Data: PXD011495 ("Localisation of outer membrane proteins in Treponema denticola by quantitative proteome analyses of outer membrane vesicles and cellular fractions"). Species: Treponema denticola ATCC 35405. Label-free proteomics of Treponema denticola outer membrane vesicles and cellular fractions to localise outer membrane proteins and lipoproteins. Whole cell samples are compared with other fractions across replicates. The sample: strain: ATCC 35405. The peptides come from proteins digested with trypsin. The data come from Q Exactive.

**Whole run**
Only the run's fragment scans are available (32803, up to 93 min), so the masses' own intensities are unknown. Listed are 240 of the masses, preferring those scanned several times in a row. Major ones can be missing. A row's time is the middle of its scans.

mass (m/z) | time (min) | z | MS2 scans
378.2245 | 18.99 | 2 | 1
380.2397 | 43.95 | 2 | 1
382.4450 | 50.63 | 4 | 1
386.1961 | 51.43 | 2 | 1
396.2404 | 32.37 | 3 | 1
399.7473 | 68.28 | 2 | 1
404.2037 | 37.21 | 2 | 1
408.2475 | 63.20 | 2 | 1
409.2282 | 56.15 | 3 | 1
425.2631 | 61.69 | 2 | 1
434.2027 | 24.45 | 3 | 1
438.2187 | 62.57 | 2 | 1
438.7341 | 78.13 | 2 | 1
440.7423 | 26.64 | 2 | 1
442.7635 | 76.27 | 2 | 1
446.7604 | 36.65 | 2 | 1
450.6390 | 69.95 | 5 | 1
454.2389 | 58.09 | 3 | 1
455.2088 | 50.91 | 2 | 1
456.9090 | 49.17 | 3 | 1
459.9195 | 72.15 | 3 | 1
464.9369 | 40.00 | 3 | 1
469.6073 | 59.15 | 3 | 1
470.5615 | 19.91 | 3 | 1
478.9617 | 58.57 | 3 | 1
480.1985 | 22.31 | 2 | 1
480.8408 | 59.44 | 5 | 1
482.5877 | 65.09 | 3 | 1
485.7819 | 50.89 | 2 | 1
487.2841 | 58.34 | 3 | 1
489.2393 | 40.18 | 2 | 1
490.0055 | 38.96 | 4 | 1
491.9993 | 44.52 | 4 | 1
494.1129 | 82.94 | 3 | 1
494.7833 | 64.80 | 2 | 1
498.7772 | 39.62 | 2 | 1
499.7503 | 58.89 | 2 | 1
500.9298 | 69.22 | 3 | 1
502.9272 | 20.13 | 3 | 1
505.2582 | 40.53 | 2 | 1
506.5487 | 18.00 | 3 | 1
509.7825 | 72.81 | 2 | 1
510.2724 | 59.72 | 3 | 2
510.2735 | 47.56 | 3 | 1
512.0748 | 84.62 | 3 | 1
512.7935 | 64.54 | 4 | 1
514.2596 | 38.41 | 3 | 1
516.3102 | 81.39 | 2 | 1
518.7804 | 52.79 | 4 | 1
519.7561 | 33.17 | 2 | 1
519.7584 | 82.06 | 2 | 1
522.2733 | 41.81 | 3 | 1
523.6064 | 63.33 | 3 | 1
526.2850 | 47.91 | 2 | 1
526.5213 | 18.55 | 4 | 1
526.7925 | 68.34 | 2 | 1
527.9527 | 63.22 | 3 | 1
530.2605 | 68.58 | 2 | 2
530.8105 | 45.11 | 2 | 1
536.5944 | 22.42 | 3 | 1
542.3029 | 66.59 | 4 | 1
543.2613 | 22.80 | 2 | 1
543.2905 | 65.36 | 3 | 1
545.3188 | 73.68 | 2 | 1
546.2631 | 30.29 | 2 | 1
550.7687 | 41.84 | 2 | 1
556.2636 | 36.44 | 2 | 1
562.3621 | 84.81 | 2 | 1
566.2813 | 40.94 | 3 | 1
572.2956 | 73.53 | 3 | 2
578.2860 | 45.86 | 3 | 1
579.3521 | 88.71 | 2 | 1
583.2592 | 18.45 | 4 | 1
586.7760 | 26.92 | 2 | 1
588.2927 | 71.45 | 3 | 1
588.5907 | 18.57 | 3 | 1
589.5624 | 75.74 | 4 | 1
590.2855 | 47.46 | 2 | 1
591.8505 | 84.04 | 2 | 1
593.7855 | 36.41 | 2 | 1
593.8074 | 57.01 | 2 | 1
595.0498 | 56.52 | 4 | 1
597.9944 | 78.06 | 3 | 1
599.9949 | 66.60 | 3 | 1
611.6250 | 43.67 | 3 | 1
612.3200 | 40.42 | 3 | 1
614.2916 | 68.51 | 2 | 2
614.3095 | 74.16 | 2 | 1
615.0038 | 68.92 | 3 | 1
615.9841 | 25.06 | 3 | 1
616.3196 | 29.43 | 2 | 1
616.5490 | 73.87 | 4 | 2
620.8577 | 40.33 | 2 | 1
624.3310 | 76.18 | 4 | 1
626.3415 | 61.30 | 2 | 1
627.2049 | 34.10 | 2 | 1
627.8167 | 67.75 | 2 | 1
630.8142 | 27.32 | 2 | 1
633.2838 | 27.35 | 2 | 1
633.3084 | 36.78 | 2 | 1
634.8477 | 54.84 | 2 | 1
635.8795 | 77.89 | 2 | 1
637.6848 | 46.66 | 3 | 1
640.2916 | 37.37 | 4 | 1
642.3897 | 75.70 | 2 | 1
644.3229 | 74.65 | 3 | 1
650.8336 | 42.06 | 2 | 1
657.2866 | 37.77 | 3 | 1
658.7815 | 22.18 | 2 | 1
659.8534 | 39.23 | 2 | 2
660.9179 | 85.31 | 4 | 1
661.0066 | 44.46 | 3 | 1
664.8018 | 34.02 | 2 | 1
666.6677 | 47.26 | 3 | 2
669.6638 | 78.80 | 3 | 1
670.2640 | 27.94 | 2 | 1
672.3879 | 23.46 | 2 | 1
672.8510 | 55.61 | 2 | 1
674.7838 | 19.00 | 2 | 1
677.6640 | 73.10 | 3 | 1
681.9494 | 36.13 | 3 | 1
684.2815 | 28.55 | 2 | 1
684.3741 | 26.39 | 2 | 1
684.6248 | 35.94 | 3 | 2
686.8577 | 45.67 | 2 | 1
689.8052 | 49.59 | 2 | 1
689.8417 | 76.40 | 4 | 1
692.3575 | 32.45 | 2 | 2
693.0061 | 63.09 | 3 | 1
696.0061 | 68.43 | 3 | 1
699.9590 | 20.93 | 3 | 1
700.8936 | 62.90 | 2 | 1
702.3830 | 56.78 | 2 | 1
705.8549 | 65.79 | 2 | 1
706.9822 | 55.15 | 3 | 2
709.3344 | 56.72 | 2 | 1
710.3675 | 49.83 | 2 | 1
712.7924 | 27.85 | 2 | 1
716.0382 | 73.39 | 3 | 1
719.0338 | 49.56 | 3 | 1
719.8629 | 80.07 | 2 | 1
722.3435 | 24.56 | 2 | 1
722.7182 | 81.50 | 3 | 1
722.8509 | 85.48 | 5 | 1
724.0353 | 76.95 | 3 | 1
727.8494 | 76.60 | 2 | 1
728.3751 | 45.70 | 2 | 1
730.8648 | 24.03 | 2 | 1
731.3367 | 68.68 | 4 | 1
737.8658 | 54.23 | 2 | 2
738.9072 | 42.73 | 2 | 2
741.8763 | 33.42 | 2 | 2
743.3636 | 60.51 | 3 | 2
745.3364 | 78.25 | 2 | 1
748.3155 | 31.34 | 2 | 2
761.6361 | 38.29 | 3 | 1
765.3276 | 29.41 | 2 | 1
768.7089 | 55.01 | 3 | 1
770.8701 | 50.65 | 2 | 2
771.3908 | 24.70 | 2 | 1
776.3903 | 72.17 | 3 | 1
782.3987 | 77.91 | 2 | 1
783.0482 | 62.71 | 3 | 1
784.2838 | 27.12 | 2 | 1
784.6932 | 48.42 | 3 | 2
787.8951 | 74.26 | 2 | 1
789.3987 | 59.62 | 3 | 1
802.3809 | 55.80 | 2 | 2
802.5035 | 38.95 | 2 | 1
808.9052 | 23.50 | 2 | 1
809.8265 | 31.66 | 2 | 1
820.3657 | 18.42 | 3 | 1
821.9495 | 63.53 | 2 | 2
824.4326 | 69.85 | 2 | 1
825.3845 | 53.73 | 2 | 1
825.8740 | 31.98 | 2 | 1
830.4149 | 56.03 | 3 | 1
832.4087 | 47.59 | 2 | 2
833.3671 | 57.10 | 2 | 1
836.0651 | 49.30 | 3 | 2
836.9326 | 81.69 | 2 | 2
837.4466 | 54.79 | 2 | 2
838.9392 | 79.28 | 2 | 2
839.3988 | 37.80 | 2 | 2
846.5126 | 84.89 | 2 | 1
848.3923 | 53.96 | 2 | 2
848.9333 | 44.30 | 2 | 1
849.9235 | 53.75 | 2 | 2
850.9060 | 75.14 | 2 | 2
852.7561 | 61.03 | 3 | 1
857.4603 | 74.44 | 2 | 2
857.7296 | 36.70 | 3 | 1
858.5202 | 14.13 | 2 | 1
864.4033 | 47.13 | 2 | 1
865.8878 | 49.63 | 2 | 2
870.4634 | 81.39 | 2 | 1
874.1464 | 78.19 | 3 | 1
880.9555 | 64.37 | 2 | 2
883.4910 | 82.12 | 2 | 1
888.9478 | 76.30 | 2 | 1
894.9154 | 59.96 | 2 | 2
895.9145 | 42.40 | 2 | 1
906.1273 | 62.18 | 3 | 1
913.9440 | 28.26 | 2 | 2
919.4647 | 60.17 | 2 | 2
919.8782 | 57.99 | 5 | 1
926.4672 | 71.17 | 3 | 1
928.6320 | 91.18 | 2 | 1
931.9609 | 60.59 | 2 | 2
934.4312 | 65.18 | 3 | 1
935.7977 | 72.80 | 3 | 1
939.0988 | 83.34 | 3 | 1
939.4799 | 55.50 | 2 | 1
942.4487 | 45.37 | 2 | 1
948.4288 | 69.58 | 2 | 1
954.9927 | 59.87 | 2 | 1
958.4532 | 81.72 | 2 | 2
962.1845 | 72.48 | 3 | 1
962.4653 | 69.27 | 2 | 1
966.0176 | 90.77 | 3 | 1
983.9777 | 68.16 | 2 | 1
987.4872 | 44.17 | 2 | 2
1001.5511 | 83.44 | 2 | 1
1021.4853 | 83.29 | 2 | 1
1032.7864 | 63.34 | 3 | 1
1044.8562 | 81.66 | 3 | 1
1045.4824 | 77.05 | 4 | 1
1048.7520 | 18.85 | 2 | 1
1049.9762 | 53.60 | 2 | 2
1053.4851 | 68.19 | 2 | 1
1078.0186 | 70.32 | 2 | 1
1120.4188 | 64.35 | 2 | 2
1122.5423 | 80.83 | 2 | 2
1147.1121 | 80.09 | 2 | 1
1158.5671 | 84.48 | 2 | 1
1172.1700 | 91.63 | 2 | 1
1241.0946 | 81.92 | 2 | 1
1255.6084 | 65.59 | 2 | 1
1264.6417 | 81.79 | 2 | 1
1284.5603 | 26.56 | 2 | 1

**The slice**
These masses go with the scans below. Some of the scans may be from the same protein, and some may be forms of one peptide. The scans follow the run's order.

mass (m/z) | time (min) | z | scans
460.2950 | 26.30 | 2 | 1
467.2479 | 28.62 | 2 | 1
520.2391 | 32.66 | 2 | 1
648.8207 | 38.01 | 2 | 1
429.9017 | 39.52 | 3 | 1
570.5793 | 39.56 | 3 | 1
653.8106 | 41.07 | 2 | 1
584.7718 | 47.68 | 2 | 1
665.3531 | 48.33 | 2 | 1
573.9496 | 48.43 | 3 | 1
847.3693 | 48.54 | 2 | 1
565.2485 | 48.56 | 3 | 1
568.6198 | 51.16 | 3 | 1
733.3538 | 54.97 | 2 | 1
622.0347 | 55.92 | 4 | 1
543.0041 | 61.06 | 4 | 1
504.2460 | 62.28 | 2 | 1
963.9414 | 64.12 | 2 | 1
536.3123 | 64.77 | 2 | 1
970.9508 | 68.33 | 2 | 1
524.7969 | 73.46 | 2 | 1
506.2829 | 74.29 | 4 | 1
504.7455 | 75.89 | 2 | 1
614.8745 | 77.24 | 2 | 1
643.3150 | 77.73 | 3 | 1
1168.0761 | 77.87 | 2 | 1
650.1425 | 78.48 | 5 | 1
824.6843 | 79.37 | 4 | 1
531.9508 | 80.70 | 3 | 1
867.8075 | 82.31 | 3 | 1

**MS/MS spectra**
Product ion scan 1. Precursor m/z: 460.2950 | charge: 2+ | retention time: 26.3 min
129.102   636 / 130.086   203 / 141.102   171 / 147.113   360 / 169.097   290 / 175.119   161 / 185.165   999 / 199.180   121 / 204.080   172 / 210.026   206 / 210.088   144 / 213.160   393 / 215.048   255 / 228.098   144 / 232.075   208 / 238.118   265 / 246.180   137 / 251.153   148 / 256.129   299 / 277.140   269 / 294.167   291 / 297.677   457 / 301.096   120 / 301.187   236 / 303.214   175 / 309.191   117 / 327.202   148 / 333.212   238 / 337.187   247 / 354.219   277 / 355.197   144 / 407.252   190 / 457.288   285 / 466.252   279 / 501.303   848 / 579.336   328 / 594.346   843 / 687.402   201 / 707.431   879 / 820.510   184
Peaks accounted for: 129.102 [y1-H2O], 130.086 [y1-NH3], 147.113 [y1], 185.165 [a2], 213.160 [b2], 294.167 [HR internal], 297.677 [y5^2], 301.187 [y3], 354.219 [y6^2], 407.252 [LHR internal], 457.288 [y4], 594.346 [y5], 707.431 [y6], 820.510 [y7]
What it could be:
1. VLLHRPGK: 0.99

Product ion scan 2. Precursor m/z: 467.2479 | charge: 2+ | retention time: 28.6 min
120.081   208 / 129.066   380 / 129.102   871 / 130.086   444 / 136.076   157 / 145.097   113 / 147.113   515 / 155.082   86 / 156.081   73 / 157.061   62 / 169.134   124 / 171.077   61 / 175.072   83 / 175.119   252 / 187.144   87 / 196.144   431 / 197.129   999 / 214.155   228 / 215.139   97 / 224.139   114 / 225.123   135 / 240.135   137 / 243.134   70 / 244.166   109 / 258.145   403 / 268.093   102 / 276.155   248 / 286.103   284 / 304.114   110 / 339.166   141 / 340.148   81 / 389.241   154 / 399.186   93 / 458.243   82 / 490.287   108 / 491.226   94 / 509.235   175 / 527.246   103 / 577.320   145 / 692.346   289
Peaks accounted for: 129.102 [y1-H2O], 130.086 [y1-NH3], 147.113 [y1], 214.155 [a2], 224.139 [b2-H2O], 225.123 [b2-NH3], 258.145 [y2-H2O], 276.155 [y2], 286.103 [DST-H2O internal], 304.114 [DST internal], 339.166 [b3-H2O], 340.148 [b3-NH3], 389.241 [y3], 458.243 [parent-H2O^2], 490.287 [y4], 527.246 [b5-H2O], 577.320 [y5], 692.346 [y6]
What it could be:
1. QIDSTLEK: 0.99

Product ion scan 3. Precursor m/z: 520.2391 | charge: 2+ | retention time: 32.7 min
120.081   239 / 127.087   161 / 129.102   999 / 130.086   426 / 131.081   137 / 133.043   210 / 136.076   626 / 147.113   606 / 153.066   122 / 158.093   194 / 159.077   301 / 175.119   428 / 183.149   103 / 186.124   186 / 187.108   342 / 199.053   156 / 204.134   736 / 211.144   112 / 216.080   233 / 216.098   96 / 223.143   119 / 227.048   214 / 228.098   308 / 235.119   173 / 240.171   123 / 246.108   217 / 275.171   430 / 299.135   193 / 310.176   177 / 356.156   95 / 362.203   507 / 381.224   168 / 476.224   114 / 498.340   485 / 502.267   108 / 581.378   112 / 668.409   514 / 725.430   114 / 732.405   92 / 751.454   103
Peaks accounted for: 133.043 [a1], 158.093 [y1-NH3], 175.119 [y1], 498.340 [y4], 581.378 [y5-CH4SO], 668.409 [y6-CH4SO], 732.405 [y6]
What it could be:
1. C[+57.0215]M[+15.9949]SM[+15.9949]PLLR: 0.90

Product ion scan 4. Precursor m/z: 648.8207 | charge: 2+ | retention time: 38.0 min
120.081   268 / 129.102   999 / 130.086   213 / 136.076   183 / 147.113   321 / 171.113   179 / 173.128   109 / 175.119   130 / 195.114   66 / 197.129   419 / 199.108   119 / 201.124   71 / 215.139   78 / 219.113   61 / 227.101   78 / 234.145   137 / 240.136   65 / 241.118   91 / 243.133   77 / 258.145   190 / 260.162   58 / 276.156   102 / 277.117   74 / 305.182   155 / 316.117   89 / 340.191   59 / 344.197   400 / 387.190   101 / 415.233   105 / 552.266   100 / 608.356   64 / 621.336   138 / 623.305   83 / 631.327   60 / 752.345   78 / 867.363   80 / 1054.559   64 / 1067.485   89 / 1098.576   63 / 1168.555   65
Peaks accounted for: 120.081 [imm(F)], 129.102 [y1-H2O], 130.086 [y1-NH3], 147.113 [y1], 258.145 [y2-H2O], 276.156 [y2], 387.190 [y3-H2O], 552.266 [y4], 623.305 [y5], 752.345 [y6], 867.363 [y7], 1067.485 [y9], 1168.555 [y10]
What it could be:
1. KTSIDEAFEEK: 0.99

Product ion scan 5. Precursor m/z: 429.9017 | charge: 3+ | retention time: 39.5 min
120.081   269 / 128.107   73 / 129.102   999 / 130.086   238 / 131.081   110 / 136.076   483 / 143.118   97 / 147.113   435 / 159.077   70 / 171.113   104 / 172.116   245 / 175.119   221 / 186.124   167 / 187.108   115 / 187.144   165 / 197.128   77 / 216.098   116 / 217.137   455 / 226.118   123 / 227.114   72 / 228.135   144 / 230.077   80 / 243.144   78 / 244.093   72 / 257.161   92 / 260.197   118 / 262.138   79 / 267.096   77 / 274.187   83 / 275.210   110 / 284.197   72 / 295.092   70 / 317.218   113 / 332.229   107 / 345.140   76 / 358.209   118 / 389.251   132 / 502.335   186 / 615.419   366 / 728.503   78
Peaks accounted for: 129.102 [y1-H2O], 130.086 [y1-NH3], 147.113 [y1], 230.077 [b2], 275.210 [y2], 345.140 [TNE internal], 389.251 [y3], 502.335 [y4], 615.419 [y5]
What it could be:
1. NDVTNEILNKK: 0.99

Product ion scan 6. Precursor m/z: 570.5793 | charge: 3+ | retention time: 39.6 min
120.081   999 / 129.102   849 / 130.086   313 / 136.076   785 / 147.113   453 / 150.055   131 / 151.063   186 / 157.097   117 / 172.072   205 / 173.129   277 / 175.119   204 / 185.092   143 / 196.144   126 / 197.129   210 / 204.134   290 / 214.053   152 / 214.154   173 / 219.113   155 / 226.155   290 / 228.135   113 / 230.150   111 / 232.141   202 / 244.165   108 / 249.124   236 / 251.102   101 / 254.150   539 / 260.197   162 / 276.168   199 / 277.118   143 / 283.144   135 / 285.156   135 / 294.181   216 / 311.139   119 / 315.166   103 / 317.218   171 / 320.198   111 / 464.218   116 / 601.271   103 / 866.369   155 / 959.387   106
Peaks accounted for: 120.081 [imm(F)], 129.102 [y1-H2O], 130.086 [y1-NH3], 147.113 [y1], 185.092 [b2-CH4SO], 204.134 [y2], 285.156 [GNL internal], 315.166 [y3-H2O], 464.218 [y4], 601.271 [y5], 959.387 [y8]
What it could be:
1. TM[+15.9949]GNLAFNEDHMEGK: 0.90

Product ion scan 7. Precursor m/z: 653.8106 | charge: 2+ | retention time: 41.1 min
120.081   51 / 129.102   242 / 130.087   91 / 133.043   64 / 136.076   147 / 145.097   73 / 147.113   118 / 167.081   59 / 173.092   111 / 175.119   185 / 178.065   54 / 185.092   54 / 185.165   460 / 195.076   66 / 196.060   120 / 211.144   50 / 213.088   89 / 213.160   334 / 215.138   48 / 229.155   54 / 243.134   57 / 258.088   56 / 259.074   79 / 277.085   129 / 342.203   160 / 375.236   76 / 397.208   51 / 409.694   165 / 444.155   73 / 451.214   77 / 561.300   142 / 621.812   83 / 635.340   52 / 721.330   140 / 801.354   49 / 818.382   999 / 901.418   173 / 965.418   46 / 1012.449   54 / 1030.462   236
Peaks accounted for: 133.043 [imm(C(cam))], 175.119 [y1], 185.165 [a2], 213.160 [b2], 215.138 [LE-CO internal], 243.134 [LE internal], 258.088 [PC[+57.0215] internal], 259.074 [EM[+15.9949]-H2O internal], 277.085 [EM[+15.9949] internal], 342.203 [b3], 375.236 [y3], 409.694 [y7^2], 444.155 [PC[+57.0215]GE internal], 561.300 [y5], 621.812 [parent-CH4SO^2], 721.330 [y6], 801.354 [y7-NH3], 818.382 [y7], 901.418 [y8-CH4SO], 965.418 [y8], 1030.462 [y9-CH4SO]
What it could be:
1. VLEM[+15.9949]PC[+57.0215]GELSR: 0.99

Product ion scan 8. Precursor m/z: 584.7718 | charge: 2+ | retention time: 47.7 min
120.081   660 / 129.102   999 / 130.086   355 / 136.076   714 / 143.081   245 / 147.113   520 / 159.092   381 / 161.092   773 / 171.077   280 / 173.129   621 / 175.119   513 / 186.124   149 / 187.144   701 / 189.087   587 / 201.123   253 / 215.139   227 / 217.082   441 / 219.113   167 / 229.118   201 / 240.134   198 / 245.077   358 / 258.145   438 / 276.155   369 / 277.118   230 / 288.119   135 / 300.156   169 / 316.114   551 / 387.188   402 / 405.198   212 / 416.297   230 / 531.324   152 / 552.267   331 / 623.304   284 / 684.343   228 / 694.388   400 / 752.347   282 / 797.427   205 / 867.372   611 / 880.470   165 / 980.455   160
Against scan 4, this peptide measures about 128.10 Da lighter. Shared peaks include scan 4's y1, y2, y4, y5, y6 and y7.
Peaks accounted for: 120.081 [imm(F)], 129.102 [y1-H2O], 130.086 [y1-NH3], 147.113 [y1], 161.092 [a2], 171.077 [b2-H2O], 173.129 [SI-CO internal], 189.087 [b2], 201.123 [SI internal], 217.082 [DE-CO internal], 219.113 [AF internal], 229.118 [ID internal], 245.077 [DE internal], 258.145 [y2-H2O], 276.155 [y2], 277.118 [FE internal], 316.114 [DEA internal], 387.188 [y3-H2O], 405.198 [y3], 552.267 [y4], 623.304 [y5], 752.347 [y6], 867.372 [y7], 980.455 [y8]
What it could be:
1. TSIDEAFEEK: 0.99

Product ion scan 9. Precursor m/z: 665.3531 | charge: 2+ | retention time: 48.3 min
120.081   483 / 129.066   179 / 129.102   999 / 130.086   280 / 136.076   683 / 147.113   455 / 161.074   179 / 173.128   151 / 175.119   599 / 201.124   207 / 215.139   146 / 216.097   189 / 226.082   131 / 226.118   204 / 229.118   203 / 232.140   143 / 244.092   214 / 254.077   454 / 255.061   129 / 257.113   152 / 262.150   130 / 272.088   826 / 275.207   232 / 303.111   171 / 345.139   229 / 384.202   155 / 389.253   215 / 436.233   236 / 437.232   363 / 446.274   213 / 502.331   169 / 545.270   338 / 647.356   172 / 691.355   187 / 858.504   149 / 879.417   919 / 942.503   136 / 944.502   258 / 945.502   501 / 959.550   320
Compared with scan 5, the neutral mass is about 42.01 Da heavier. Recurring here: scan 5's y1, y2, y3 and y4. Moved by the same mass: that scan's b2 to 272.088.
Peaks accounted for: 129.066 [a1], 129.102 [y1-H2O], 130.086 [y1-NH3], 147.113 [y1], 244.092 [a2], 254.077 [b2-H2O], 255.061 [b2-NH3], 272.088 [b2], 275.207 [y2], 345.139 [TNE internal], 389.253 [y3], 502.331 [y4], 858.504 [y7], 959.550 [y8]
What it could be:
1. [+42.0106]-NDVTNEILNKK: 0.55

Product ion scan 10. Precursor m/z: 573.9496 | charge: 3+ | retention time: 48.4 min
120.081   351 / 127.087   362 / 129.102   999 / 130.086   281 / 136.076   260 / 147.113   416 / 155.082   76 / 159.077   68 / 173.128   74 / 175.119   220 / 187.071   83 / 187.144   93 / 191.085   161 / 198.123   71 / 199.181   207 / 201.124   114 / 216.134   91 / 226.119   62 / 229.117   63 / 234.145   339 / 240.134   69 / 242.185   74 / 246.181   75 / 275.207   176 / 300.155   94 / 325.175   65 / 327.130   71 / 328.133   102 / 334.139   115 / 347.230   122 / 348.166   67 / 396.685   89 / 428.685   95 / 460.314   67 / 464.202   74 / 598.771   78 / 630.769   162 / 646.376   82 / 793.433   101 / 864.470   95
Peaks accounted for: 120.081 [imm(F)], 129.102 [y1-H2O], 130.086 [y1-NH3], 147.113 [y1], 155.082 [b2-CH4SO], 191.085 [a2], 216.134 [y2-H2O], 229.117 [b4-H2O^2], 234.145 [y2], 300.155 [ADI internal], 334.139 [DAF internal], 347.230 [y3], 428.685 [b7^2], 460.314 [y4], 464.202 [b8^2], 630.769 [b11^2], 646.376 [y6]
What it could be:
1. M[+15.9949]AQKEHDAFADILSK: 0.99

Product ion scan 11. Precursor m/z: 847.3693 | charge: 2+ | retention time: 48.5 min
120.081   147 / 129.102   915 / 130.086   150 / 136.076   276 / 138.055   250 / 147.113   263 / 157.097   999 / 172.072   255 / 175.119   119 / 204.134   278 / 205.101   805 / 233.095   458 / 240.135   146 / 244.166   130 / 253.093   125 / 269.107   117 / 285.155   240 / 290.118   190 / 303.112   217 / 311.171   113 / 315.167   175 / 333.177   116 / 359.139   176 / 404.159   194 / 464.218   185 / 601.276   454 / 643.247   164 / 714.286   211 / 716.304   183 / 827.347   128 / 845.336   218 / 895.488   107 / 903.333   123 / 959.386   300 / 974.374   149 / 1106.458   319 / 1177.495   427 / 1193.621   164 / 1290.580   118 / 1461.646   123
Against scan 6, the neutral mass is about 15.99 Da lighter. The peaks in common include scan 6's y1, y2, y4, y5 and y8.
Peaks accounted for: 120.081 [imm(F)], 129.102 [y1-H2O], 130.086 [y1-NH3], 147.113 [y1], 172.072 [GN internal], 204.134 [y2], 205.101 [a2], 233.095 [b2], 253.093 [DH internal], 269.107 [HM internal], 285.155 [GNL internal], 290.118 [b3], 303.112 [MGN internal], 315.167 [y3-H2O], 333.177 [y3], 404.159 [b4], 464.218 [y4], 601.276 [y5], 716.304 [y6], 959.386 [y8], 1106.458 [y9], 1177.495 [y10], 1290.580 [y11], 1461.646 [y13]
What it could be:
1. TMGNLAFNEDHMEGK: 0.99

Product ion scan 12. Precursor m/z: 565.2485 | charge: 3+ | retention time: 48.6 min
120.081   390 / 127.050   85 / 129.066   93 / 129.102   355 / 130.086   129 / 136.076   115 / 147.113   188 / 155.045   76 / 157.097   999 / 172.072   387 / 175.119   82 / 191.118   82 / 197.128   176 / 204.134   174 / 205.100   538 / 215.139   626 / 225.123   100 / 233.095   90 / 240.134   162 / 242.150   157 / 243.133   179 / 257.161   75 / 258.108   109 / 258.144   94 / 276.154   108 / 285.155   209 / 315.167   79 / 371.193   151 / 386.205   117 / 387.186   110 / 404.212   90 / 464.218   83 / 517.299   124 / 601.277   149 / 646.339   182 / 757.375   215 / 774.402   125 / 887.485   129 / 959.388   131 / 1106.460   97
Same neutral mass as scan 11, in a different charge state and at about the same time. Shared peaks include scan 11's b2, y1, y2, y4, y5, y8 and y9.
Peaks accounted for: 120.081 [imm(F)], 129.102 [y1-H2O], 130.086 [y1-NH3], 147.113 [y1], 204.134 [y2], 205.100 [a2], 233.095 [b2], 285.155 [GNL internal], 315.167 [y3-H2O], 464.218 [y4], 601.277 [y5], 959.388 [y8], 1106.460 [y9]
What it could be:
1. TMGNLAFNEDHMEGK: 0.99
Probable co-eluting peptide: EIIQELQEK (2+, m/z 565.31): 243.133 [b2], 276.154 [y2], 404.212 [y3], 517.299 [y4], 646.339 [y5], 774.402 [y6], 887.485 [y7]

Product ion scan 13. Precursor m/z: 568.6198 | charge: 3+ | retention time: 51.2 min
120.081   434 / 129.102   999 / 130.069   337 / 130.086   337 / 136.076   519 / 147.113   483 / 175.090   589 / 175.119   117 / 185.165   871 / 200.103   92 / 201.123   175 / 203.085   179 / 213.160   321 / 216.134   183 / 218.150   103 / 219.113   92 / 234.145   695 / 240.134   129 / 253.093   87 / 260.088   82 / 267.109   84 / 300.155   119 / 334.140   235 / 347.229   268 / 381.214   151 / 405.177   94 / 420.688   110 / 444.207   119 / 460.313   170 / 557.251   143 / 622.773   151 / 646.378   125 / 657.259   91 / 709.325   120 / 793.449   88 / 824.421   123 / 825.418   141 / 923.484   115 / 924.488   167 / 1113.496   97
Compared with scan 10, the neutral mass is about 15.99 Da lighter. The peaks in common include that scan's y1, y2, y3, y4 and y6. Shifted by that mass, divided by the ion's charge: that scan's b7^2 to 420.688, b11^2 to 622.773.
Peaks accounted for: 120.081 [imm(F)], 129.102 [y1-H2O], 130.086 [y1-NH3], 147.113 [y1], 175.090 [a2], 203.085 [b2], 216.134 [y2-H2O], 234.145 [y2], 300.155 [ADI internal], 334.140 [DAF internal], 347.229 [y3], 405.177 [DAFA internal], 420.688 [b7^2], 460.313 [y4], 622.773 [b11^2], 646.378 [y6], 793.449 [y7]
What it could be:
1. MAQKEHDAFADILSK: 0.99

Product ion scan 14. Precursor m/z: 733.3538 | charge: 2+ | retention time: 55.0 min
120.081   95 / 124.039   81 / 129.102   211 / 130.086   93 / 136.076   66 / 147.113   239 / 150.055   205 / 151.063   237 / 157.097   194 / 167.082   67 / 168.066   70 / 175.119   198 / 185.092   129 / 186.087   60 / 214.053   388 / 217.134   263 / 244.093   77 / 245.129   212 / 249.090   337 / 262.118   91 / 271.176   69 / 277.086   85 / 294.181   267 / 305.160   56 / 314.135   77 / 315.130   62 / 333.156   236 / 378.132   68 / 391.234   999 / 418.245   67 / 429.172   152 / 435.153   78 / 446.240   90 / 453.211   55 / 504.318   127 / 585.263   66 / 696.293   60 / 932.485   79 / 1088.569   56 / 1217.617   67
Peaks accounted for: 120.081 [imm(F)], 129.102 [y1-H2O], 130.086 [y1-NH3], 147.113 [y1], 157.097 [GV internal], 185.092 [b2-CH4SO], 186.087 [NA internal], 217.134 [PF-CO internal], 244.093 [NE internal], 245.129 [PF internal], 249.090 [b2], 277.086 [M[+15.9949]E internal], 294.181 [y2], 314.135 [b3-CH4SO], 315.130 [ANE internal], 378.132 [b3], 391.234 [y3], 429.172 [NANE internal], 435.153 [b4], 504.318 [y4], 932.485 [y8], 1088.569 [y10], 1217.617 [y11]
What it could be:
1. TM[+15.9949]EGVNANEIPFK: 0.99

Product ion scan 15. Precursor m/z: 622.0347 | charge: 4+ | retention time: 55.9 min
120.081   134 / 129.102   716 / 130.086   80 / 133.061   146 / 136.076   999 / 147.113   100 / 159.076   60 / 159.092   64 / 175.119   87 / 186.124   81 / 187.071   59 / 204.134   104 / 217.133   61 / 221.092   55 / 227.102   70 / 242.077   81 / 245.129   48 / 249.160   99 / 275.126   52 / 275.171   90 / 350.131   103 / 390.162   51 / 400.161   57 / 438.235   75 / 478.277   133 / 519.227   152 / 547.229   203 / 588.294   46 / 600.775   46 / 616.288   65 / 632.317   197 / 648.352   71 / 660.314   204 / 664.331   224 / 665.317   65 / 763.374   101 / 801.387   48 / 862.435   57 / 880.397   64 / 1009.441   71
Peaks accounted for: 120.081 [imm(F)], 129.102 [y1-H2O], 130.086 [y1-NH3], 136.076 [imm(Y)], 147.113 [y1], 159.076 [GE-CO internal], 186.124 [y2-H2O], 187.071 [GE internal], 204.134 [y2], 221.092 [YG internal], 227.102 [PE internal], 275.126 [HH internal], 275.171 [y3], 400.161 [FDH internal], 438.235 [y4], 547.229 [b4], 600.775 [y10^2], 632.317 [a5], 660.314 [b5], 664.331 [y6], 801.387 [y7], 880.397 [b7], 1009.441 [b8]
What it could be:
1. C[+57.0215]RETIYGEYIFDHHPEYAGK: 0.99

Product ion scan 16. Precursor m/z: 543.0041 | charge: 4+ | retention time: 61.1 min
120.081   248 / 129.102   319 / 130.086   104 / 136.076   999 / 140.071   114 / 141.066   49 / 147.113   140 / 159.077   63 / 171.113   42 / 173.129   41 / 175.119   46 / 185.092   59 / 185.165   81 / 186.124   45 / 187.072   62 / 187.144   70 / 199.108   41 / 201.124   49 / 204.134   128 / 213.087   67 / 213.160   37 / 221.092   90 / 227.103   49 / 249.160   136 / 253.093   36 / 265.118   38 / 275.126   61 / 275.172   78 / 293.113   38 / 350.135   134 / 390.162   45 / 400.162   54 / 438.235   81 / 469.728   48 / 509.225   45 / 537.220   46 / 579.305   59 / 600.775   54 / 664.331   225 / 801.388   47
Against scan 15, this peptide measures about 316.12 Da lighter. Shared peaks include that scan's y1, y2, y3, y4, y6, y7 and y10^2.
Peaks accounted for: 120.081 [imm(F)], 129.102 [y1-H2O], 130.086 [y1-NH3], 136.076 [imm(Y)], 147.113 [y1], 159.077 [GE-CO internal], 186.124 [y2-H2O], 187.072 [GE internal], 199.108 [PE-CO internal], 204.134 [y2], 213.087 [b2-H2O], 221.092 [YG internal], 227.103 [PE internal], 253.093 [DH internal], 265.118 [EY-CO internal], 275.126 [HH internal], 275.172 [y3], 293.113 [EY internal], 350.135 [YGE internal], 400.162 [FDH internal], 438.235 [y4], 469.728 [y8^2], 537.220 [FDHH internal], 600.775 [y10^2], 664.331 [y6], 801.388 [y7]
What it could be:
1. ETIYGEYIFDHHPEYAGK: 0.90

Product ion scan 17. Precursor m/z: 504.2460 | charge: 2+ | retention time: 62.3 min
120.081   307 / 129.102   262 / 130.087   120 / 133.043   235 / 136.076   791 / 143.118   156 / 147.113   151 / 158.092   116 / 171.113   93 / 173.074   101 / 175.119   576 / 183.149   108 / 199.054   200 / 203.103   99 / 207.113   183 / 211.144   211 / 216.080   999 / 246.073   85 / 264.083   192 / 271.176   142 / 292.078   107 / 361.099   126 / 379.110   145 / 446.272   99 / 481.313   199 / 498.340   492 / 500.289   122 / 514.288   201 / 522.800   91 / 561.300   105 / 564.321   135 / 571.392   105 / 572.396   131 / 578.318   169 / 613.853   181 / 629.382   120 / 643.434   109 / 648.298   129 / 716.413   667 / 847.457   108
Peaks accounted for: 133.043 [a1], 158.092 [y1-NH3], 175.119 [y1], 264.083 [a2], 271.176 [y2-NH3], 292.078 [b2], 361.099 [b3-H2O], 379.110 [b3], 481.313 [y4-NH3], 498.340 [y4], 629.382 [y5], 716.413 [y6], 847.457 [y7]
What it could be:
1. C[+57.0215]MSMPLLR: 0.99

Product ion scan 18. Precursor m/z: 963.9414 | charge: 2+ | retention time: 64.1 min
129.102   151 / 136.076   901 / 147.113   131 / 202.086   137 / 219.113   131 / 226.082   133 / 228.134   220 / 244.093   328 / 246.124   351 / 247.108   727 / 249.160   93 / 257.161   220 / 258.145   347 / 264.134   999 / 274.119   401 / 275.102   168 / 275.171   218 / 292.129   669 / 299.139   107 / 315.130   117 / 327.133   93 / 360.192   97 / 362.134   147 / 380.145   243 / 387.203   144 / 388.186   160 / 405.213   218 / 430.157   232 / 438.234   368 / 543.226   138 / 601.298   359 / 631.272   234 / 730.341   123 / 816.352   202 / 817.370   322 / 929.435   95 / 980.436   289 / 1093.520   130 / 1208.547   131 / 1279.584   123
Peaks accounted for: 129.102 [y1-H2O], 136.076 [imm(Y)], 147.113 [y1], 226.082 [NE-H2O internal], 228.134 [IN internal], 244.093 [NE internal], 257.161 [y2-H2O], 258.145 [y2-NH3], 264.134 [a2], 274.119 [b2-H2O], 275.102 [b2-NH3], 275.171 [y2], 292.129 [b2], 299.139 [YY-CO internal], 315.130 [NEA internal], 327.133 [YY internal], 362.134 [YSE-H2O internal], 380.145 [YSE internal], 387.203 [b3-H2O], 388.186 [b3-NH3], 405.213 [b3], 430.157 [NEAD internal], 438.234 [y3], 601.298 [y4], 631.272 [b5-NH3], 730.341 [y5], 816.352 [b7-H2O], 817.370 [y6], 929.435 [b8-H2O], 980.436 [y7], 1093.520 [y8], 1208.547 [y9], 1279.584 [y10]
What it could be:
1. QYINEADIYSEYYQK: 0.99

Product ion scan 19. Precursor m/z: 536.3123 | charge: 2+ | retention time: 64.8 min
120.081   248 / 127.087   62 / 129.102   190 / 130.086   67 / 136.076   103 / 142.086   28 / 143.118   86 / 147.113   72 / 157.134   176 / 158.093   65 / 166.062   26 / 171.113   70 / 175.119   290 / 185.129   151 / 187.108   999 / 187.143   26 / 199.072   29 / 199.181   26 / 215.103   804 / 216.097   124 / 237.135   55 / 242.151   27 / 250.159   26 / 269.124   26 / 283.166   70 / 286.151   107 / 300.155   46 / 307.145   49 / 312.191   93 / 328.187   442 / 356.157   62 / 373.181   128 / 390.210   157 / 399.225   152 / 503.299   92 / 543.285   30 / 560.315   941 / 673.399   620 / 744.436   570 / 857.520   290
Peaks accounted for: 143.118 [IG-CO internal], 157.134 [LA-CO internal], 158.093 [y1-NH3], 171.113 [IG internal], 175.119 [y1], 185.129 [LA internal], 187.108 [a2], 215.103 [b2], 216.097 [SQ internal], 242.151 [AIG internal], 286.151 [y2-NH3], 328.187 [b3], 373.181 [y3-NH3], 390.210 [y3], 399.225 [b4], 503.299 [y4], 543.285 [y5-NH3], 560.315 [y5], 673.399 [y6], 744.436 [y7], 857.520 [y8]
What it could be:
1. DVLAIGLSQR: 0.99

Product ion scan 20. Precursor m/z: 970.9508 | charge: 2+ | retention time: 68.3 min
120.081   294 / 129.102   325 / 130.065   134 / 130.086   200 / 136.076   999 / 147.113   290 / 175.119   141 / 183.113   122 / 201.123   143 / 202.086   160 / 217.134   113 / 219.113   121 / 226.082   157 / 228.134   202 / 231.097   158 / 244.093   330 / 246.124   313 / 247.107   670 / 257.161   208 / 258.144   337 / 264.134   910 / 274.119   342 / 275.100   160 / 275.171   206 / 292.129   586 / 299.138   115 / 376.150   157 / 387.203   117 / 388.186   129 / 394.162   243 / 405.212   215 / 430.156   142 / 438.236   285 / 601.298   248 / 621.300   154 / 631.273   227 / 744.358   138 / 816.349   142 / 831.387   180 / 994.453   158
Relative to scan 18, the neutral mass is about 14.02 Da heavier. The peaks in common include scan 18's b2, b3, y1, y2, y3 and y4. Shifted by that mass: scan 18's y5 to 744.358, y6 to 831.387, y7 to 994.453.
Peaks accounted for: 129.102 [y1-H2O], 130.086 [y1-NH3], 136.076 [imm(Y)], 147.113 [y1], 226.082 [NE-H2O internal], 228.134 [IN internal], 231.097 [SE[+14.0157] internal], 244.093 [NE internal], 257.161 [y2-H2O], 258.144 [y2-NH3], 264.134 [a2], 274.119 [b2-H2O], 275.100 [b2-NH3], 275.171 [y2], 292.129 [b2], 376.150 [YSE[+14.0157]-H2O internal], 387.203 [b3-H2O], 388.186 [b3-NH3], 394.162 [YSE[+14.0157] internal], 405.212 [b3], 430.156 [NEAD internal], 438.236 [y3], 601.298 [y4], 631.273 [b5-NH3], 744.358 [y5], 816.349 [b7-H2O], 831.387 [y6], 994.453 [y7]
What it could be:
1. QYINEADIYSE[+14.0157]YYQK: 0.90

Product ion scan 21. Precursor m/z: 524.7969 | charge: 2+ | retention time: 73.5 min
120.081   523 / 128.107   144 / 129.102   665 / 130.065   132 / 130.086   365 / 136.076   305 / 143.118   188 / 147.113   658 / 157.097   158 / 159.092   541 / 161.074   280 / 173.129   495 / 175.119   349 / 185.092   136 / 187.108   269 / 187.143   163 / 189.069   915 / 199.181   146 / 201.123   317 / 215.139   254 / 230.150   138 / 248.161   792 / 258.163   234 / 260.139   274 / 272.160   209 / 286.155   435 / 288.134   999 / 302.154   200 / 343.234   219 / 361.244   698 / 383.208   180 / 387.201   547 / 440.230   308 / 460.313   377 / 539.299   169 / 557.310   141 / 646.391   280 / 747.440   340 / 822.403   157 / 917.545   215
Peaks accounted for: 129.102 [y1-H2O], 130.086 [y1-NH3], 147.113 [y1], 159.092 [imm(W)], 161.074 [a2], 187.143 [LT-CO internal], 189.069 [b2], 215.139 [LT internal], 230.150 [y2-H2O], 248.161 [y2], 258.163 [WV-CO internal], 260.139 [TW-CO internal], 272.160 [GLT internal], 286.155 [WV internal], 288.134 [TW internal], 302.154 [b3], 343.234 [y3-H2O], 361.244 [y3], 387.201 [TWV internal], 460.313 [y4], 646.391 [y5], 747.440 [y6], 917.545 [y8]
What it could be:
1. MGLTWVITK: 0.99

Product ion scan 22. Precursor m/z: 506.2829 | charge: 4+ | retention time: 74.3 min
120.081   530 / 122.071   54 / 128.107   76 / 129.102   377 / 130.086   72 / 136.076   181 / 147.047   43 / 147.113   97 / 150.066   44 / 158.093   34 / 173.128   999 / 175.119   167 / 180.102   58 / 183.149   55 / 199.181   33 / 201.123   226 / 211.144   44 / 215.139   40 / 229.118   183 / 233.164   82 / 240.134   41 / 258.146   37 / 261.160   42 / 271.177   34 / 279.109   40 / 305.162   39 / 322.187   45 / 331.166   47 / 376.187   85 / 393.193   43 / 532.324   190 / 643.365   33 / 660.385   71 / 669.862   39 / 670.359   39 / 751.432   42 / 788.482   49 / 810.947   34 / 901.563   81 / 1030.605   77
Peaks accounted for: 120.081 [imm(F)], 158.093 [y1-NH3], 173.128 [a2], 175.119 [y1], 183.149 [PI-CO internal], 201.123 [b2], 211.144 [PI internal], 233.164 [IF-CO internal], 240.134 [KE-H2O internal], 258.146 [KE internal], 261.160 [IF internal], 305.162 [y2-NH3], 322.187 [y2], 532.324 [y4], 643.365 [y5-NH3], 660.385 [y5], 788.482 [y6], 810.947 [y13^2], 901.563 [y7], 1030.605 [y8]
What it could be:
1. SLSIEEGFKELKQPIFR via the M+1 peak: 0.99

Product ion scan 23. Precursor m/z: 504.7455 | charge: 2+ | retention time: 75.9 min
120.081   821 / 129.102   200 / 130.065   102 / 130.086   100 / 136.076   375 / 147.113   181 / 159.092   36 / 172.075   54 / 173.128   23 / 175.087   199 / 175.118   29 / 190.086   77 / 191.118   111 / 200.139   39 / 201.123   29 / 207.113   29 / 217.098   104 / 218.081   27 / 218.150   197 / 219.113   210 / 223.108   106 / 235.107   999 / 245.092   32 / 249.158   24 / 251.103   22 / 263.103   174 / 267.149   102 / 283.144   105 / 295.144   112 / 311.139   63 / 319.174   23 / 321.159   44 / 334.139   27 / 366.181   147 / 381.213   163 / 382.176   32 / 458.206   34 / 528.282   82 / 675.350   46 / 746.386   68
Peaks accounted for: 120.081 [imm(F)], 129.102 [y1-H2O], 130.086 [y1-NH3], 136.076 [imm(Y)], 147.113 [y1], 191.118 [FA-CO internal], 200.139 [y2-H2O], 201.123 [y2-NH3], 218.150 [y2], 219.113 [FA internal], 235.107 [a2], 245.092 [b2-H2O], 263.103 [b2], 267.149 [FF-CO internal], 283.144 [FY-CO internal], 295.144 [FF internal], 311.139 [FY internal], 334.139 [b3], 366.181 [FAF internal], 381.213 [y3], 382.176 [FYA internal], 458.206 [FFY internal], 528.282 [y4], 675.350 [y5], 746.386 [y6]
What it could be:
1. DFAFFYAK: 0.99

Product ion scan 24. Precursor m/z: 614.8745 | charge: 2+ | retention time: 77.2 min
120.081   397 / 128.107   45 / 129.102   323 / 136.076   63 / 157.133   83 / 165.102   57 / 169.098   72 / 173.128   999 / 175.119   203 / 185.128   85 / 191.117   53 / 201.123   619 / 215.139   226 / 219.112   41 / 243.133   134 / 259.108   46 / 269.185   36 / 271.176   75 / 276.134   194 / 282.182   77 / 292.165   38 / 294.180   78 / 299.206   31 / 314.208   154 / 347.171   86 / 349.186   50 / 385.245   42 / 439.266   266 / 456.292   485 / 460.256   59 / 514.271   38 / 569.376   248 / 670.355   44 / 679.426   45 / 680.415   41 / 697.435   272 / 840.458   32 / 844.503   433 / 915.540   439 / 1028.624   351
Peaks accounted for: 120.081 [imm(F)], 157.133 [LA-CO internal], 169.098 [PA internal], 173.128 [a2], 175.119 [y1], 185.128 [LA internal], 191.117 [AF-CO internal], 201.123 [b2], 219.112 [AF internal], 271.176 [y2-NH3], 276.134 [FQ internal], 282.182 [IPA internal], 314.208 [b3], 347.171 [AFQ internal], 385.245 [b4], 439.266 [y4-NH3], 456.292 [y4], 460.256 [LAFQ internal], 569.376 [y5], 680.415 [y6-NH3], 697.435 [y6], 844.503 [y7], 915.540 [y8], 1028.624 [y9]
What it could be:
1. TVLAFQIPAIR: 0.99

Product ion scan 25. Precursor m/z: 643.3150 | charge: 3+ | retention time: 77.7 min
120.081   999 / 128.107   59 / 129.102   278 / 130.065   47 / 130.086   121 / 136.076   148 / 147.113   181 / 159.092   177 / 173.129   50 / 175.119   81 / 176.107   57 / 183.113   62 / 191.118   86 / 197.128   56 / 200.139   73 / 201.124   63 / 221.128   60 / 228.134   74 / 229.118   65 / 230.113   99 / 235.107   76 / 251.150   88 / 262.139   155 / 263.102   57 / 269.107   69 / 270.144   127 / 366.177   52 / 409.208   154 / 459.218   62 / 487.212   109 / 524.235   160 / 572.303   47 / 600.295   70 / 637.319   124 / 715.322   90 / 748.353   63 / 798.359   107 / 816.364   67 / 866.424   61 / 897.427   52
Peaks accounted for: 120.081 [imm(F)], 129.102 [y1-H2O], 130.086 [y1-NH3], 147.113 [y1], 173.129 [TV-CO internal], 183.113 [TV-H2O internal], 191.118 [a2], 201.124 [TV internal], 229.118 [LD internal], 230.113 [TQ internal], 235.107 [b4-H2O^2], 251.150 [HL internal], 262.139 [y2], 263.102 [DF internal], 269.107 [MH internal], 366.177 [HLD internal], 409.208 [y3], 459.218 [a4], 487.212 [b4], 524.235 [y4], 572.303 [a5], 600.295 [b5], 637.319 [y5], 715.322 [b6], 748.353 [y6-NH3], 798.359 [b7-H2O], 816.364 [b7], 866.424 [y7], 897.427 [b8-H2O]
What it could be:
1. AFMHLDTVFTQIDFDK: 0.99

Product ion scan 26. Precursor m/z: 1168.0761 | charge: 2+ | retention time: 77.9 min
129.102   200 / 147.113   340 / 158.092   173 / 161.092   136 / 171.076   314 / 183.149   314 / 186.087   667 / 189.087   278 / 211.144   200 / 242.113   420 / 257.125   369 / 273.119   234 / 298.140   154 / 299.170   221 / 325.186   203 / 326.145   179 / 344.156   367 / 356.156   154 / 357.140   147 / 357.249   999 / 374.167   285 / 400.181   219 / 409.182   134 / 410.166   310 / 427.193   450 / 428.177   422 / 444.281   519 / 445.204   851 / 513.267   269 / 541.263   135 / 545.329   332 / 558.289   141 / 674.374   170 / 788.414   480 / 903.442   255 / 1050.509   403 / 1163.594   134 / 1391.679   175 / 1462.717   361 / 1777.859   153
Peaks accounted for: 129.102 [y1-H2O], 147.113 [y1], 158.092 [AN-CO internal], 161.092 [a2], 171.076 [b2-H2O], 183.149 [PI-CO internal], 186.087 [AN internal], 189.087 [b2], 211.144 [PI internal], 242.113 [b3-H2O], 257.125 [ANA internal], 273.119 [SAN internal], 299.170 [NAI internal], 344.156 [SANA internal], 356.156 [b4-H2O], 357.140 [b4-NH3], 357.249 [y3], 374.167 [b4], 427.193 [b5-H2O], 428.177 [b5-NH3], 444.281 [y4], 445.204 [b5], 541.263 [b6-NH3], 545.329 [y5], 558.289 [b6], 674.374 [y6], 788.414 [y7], 903.442 [y8], 1050.509 [y9], 1163.594 [y10], 1391.679 [y12], 1462.717 [y13], 1777.859 [y16]
What it could be:
1. TSANAIDSIANNIFDNETSPIK: 0.99

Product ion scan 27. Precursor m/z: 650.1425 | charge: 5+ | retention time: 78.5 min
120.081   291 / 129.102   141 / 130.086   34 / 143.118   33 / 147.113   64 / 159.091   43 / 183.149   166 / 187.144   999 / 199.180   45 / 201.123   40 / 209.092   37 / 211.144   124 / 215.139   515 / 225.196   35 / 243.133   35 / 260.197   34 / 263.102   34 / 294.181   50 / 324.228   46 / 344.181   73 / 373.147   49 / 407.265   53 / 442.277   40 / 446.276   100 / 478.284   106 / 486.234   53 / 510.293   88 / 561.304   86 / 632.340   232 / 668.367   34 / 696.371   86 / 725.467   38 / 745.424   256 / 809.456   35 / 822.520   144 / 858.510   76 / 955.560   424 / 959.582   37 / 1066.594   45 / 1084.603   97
Peaks accounted for: 120.081 [imm(F)], 442.277 [y4], 725.467 [y7], 822.520 [y8], 959.582 [y9], 1084.603 [y19^2]
What it could be:
1. AFM[+15.9949]HLDTVFTQIDFDKFTIHPGILGPLR via the M+1 peak: 0.55

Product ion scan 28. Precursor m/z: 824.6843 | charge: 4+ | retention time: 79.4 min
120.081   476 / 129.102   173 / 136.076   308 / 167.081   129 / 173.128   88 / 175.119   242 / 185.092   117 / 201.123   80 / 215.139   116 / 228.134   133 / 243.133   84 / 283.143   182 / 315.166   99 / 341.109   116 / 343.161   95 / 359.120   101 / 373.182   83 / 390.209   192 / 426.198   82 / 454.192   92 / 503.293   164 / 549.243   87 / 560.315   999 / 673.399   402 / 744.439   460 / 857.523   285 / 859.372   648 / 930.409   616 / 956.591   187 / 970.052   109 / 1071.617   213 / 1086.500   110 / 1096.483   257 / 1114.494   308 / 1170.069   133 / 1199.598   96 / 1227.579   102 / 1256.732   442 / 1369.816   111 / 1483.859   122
Peaks accounted for: 120.081 [imm(F)], 136.076 [imm(Y)], 167.081 [PS-H2O internal], 173.128 [SI-CO internal], 175.119 [y1], 185.092 [PS internal], 201.123 [SI internal], 215.139 [IE-CO internal], 228.134 [LN internal], 243.133 [IE internal], 283.143 [a2], 343.161 [GGDI internal], 359.120 [EGGD internal], 373.182 [y3-NH3], 390.209 [y3], 503.293 [y4], 549.243 [b9-NH3^2], 560.315 [y5], 673.399 [y6], 744.439 [y7], 857.523 [y8], 859.372 [b6], 930.409 [b7], 956.591 [y9], 970.052 [y19^2], 1071.617 [y10], 1086.500 [a9], 1096.483 [b9-H2O], 1114.494 [b9], 1170.069 [b21^2], 1227.579 [b10], 1256.732 [y12], 1369.816 [y13], 1483.859 [y14]
What it could be:
1. FYNRYDAPSIEGGDILNIGKDVLAIGLSQR via the M+1 peak: 0.99

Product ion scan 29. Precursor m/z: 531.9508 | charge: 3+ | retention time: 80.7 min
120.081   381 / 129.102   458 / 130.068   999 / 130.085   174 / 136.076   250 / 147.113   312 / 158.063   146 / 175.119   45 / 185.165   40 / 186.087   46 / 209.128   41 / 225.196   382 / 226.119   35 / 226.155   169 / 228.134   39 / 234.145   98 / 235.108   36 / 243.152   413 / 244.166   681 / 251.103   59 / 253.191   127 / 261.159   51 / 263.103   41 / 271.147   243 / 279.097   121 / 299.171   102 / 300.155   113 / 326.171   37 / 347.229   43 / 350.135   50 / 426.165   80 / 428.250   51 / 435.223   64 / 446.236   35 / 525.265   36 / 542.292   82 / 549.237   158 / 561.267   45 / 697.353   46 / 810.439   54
Peaks accounted for: 120.081 [imm(F)], 129.102 [y1-H2O], 130.068 [a1], 130.085 [y1-NH3], 136.076 [imm(Y)], 147.113 [y1], 158.063 [b1], 186.087 [NA internal], 226.155 [y2-H2O], 228.134 [LN internal], 235.108 [DF-CO internal], 243.152 [a2], 244.166 [y2], 251.103 [YD-CO internal], 261.159 [FL internal], 263.103 [DF internal], 271.147 [b2], 279.097 [YD internal], 299.171 [LNA internal], 426.165 [YDF internal], 428.250 [AIKD internal], 446.236 [FLNA internal], 549.237 [b4]
What it could be:
1. [+26.0157]-MIYDFLNAIKDPK: 0.40

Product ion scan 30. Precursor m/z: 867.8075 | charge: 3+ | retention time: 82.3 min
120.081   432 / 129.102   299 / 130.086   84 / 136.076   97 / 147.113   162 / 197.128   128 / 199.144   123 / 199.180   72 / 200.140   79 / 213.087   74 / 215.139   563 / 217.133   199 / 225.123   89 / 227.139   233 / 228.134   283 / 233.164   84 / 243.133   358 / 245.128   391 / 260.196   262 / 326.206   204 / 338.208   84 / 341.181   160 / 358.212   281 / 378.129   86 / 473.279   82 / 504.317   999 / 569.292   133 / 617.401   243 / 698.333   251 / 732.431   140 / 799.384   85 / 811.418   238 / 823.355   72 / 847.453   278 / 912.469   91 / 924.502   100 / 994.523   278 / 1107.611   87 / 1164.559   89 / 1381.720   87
Peaks accounted for: 120.081 [imm(F)], 129.102 [y1-H2O], 130.086 [y1-NH3], 147.113 [y1], 200.140 [LN-CO internal], 213.087 [PD internal], 215.139 [a2], 217.133 [PF-CO internal], 225.123 [b2-H2O], 228.134 [LN internal], 243.133 [b2], 245.128 [PF internal], 260.196 [y2], 338.208 [b3-H2O], 341.181 [PDK internal], 358.212 [IPF internal], 378.129 [FDD internal], 504.317 [y4], 569.292 [PDKLD internal], 617.401 [y5], 698.333 [PDKLDE internal], 732.431 [y6], 847.453 [y7], 994.523 [y8], 1107.611 [y9], 1381.720 [b12]
What it could be:
1. ELLNLTPDKLDELLFDDIPFLK: 0.90

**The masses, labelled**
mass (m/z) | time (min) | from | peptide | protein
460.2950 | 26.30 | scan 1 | VLLHRPGK | arcA
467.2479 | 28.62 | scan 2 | QIDSTLEK | arcA
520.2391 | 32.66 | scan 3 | C[+57.0215]M[+15.9949]SM[+15.9949]PLLR | arcA
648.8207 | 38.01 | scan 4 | KTSIDEAFEEK | Conserved domain protein (Q73KK0)
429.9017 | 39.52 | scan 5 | NDVTNEILNKK | arcA
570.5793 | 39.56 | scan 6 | TM[+15.9949]GNLAFNEDHMEGK | Conserved domain protein (Q73KK0)
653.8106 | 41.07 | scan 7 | VLEM[+15.9949]PC[+57.0215]GELSR | arcA
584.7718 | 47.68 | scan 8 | TSIDEAFEEK | Conserved domain protein (Q73KK0)
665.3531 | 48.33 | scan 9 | [+42.0106]-NDVTNEILNKK (uncertain) | arcA, if the peptide is right
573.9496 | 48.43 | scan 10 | M[+15.9949]AQKEHDAFADILSK | arcA
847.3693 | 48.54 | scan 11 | TMGNLAFNEDHMEGK | Conserved domain protein (Q73KK0)
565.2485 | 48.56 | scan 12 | TMGNLAFNEDHMEGK | Conserved domain protein (Q73KK0)
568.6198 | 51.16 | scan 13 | MAQKEHDAFADILSK | arcA
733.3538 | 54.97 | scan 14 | TM[+15.9949]EGVNANEIPFK | arcA
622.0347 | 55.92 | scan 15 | C[+57.0215]RETIYGEYIFDHHPEYAGK | arcA
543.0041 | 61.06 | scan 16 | ETIYGEYIFDHHPEYAGK | arcA
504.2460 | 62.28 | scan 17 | C[+57.0215]MSMPLLR | arcA
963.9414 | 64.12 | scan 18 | QYINEADIYSEYYQK | arcA
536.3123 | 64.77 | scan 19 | DVLAIGLSQR | arcA
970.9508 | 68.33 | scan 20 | QYINEADIYSE[+14.0157]YYQK | arcA
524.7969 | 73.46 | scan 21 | MGLTWVITK | Conserved domain protein (Q73KK0)
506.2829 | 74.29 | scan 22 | SLSIEEGFKELKQPIFR via the M+1 peak | Conserved domain protein (Q73KK0)
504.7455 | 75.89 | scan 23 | DFAFFYAK | Conserved domain protein (Q73KK0)
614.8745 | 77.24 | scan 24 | TVLAFQIPAIR | arcA
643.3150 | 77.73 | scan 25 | AFMHLDTVFTQIDFDK | arcA
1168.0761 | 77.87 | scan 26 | TSANAIDSIANNIFDNETSPIK | arcA
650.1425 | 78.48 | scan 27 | AFM[+15.9949]HLDTVFTQIDFDKFTIHPGILGPLR via the M+1 peak (uncertain) | arcA, if the peptide is right
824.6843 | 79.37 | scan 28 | FYNRYDAPSIEGGDILNIGKDVLAIGLSQR via the M+1 peak | arcA
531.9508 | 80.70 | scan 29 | [+26.0157]-MIYDFLNAIKDPK (only a guess) | arcA, if the peptide is right
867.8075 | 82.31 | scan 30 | ELLNLTPDKLDELLFDDIPFLK | arcA

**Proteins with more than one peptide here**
- Scans 1, 2, 3, 5, 7, 10, 13, 14, 15, 16, 17, 18, 19, 20, 24, 25, 26, 28 and 30: 16 peptides of Arginine deiminase (arcA, Q73QJ2). These scans cover residues 16-60, 89-103, 122-134, 182-201, 205-283, 312-319, 368-378, 382-392 and 399-406 of its 410 residues. Scans 9, 27 and 29 may belong here too.
- Scans 4, 6, 8, 11, 12, 21, 22 and 23: 6 peptides of Conserved domain protein (TDE_2218, Q73KK0). These scans cover residues 62-70, 102-109, 113-123, 133-149 and 171-185 of its 300 residues.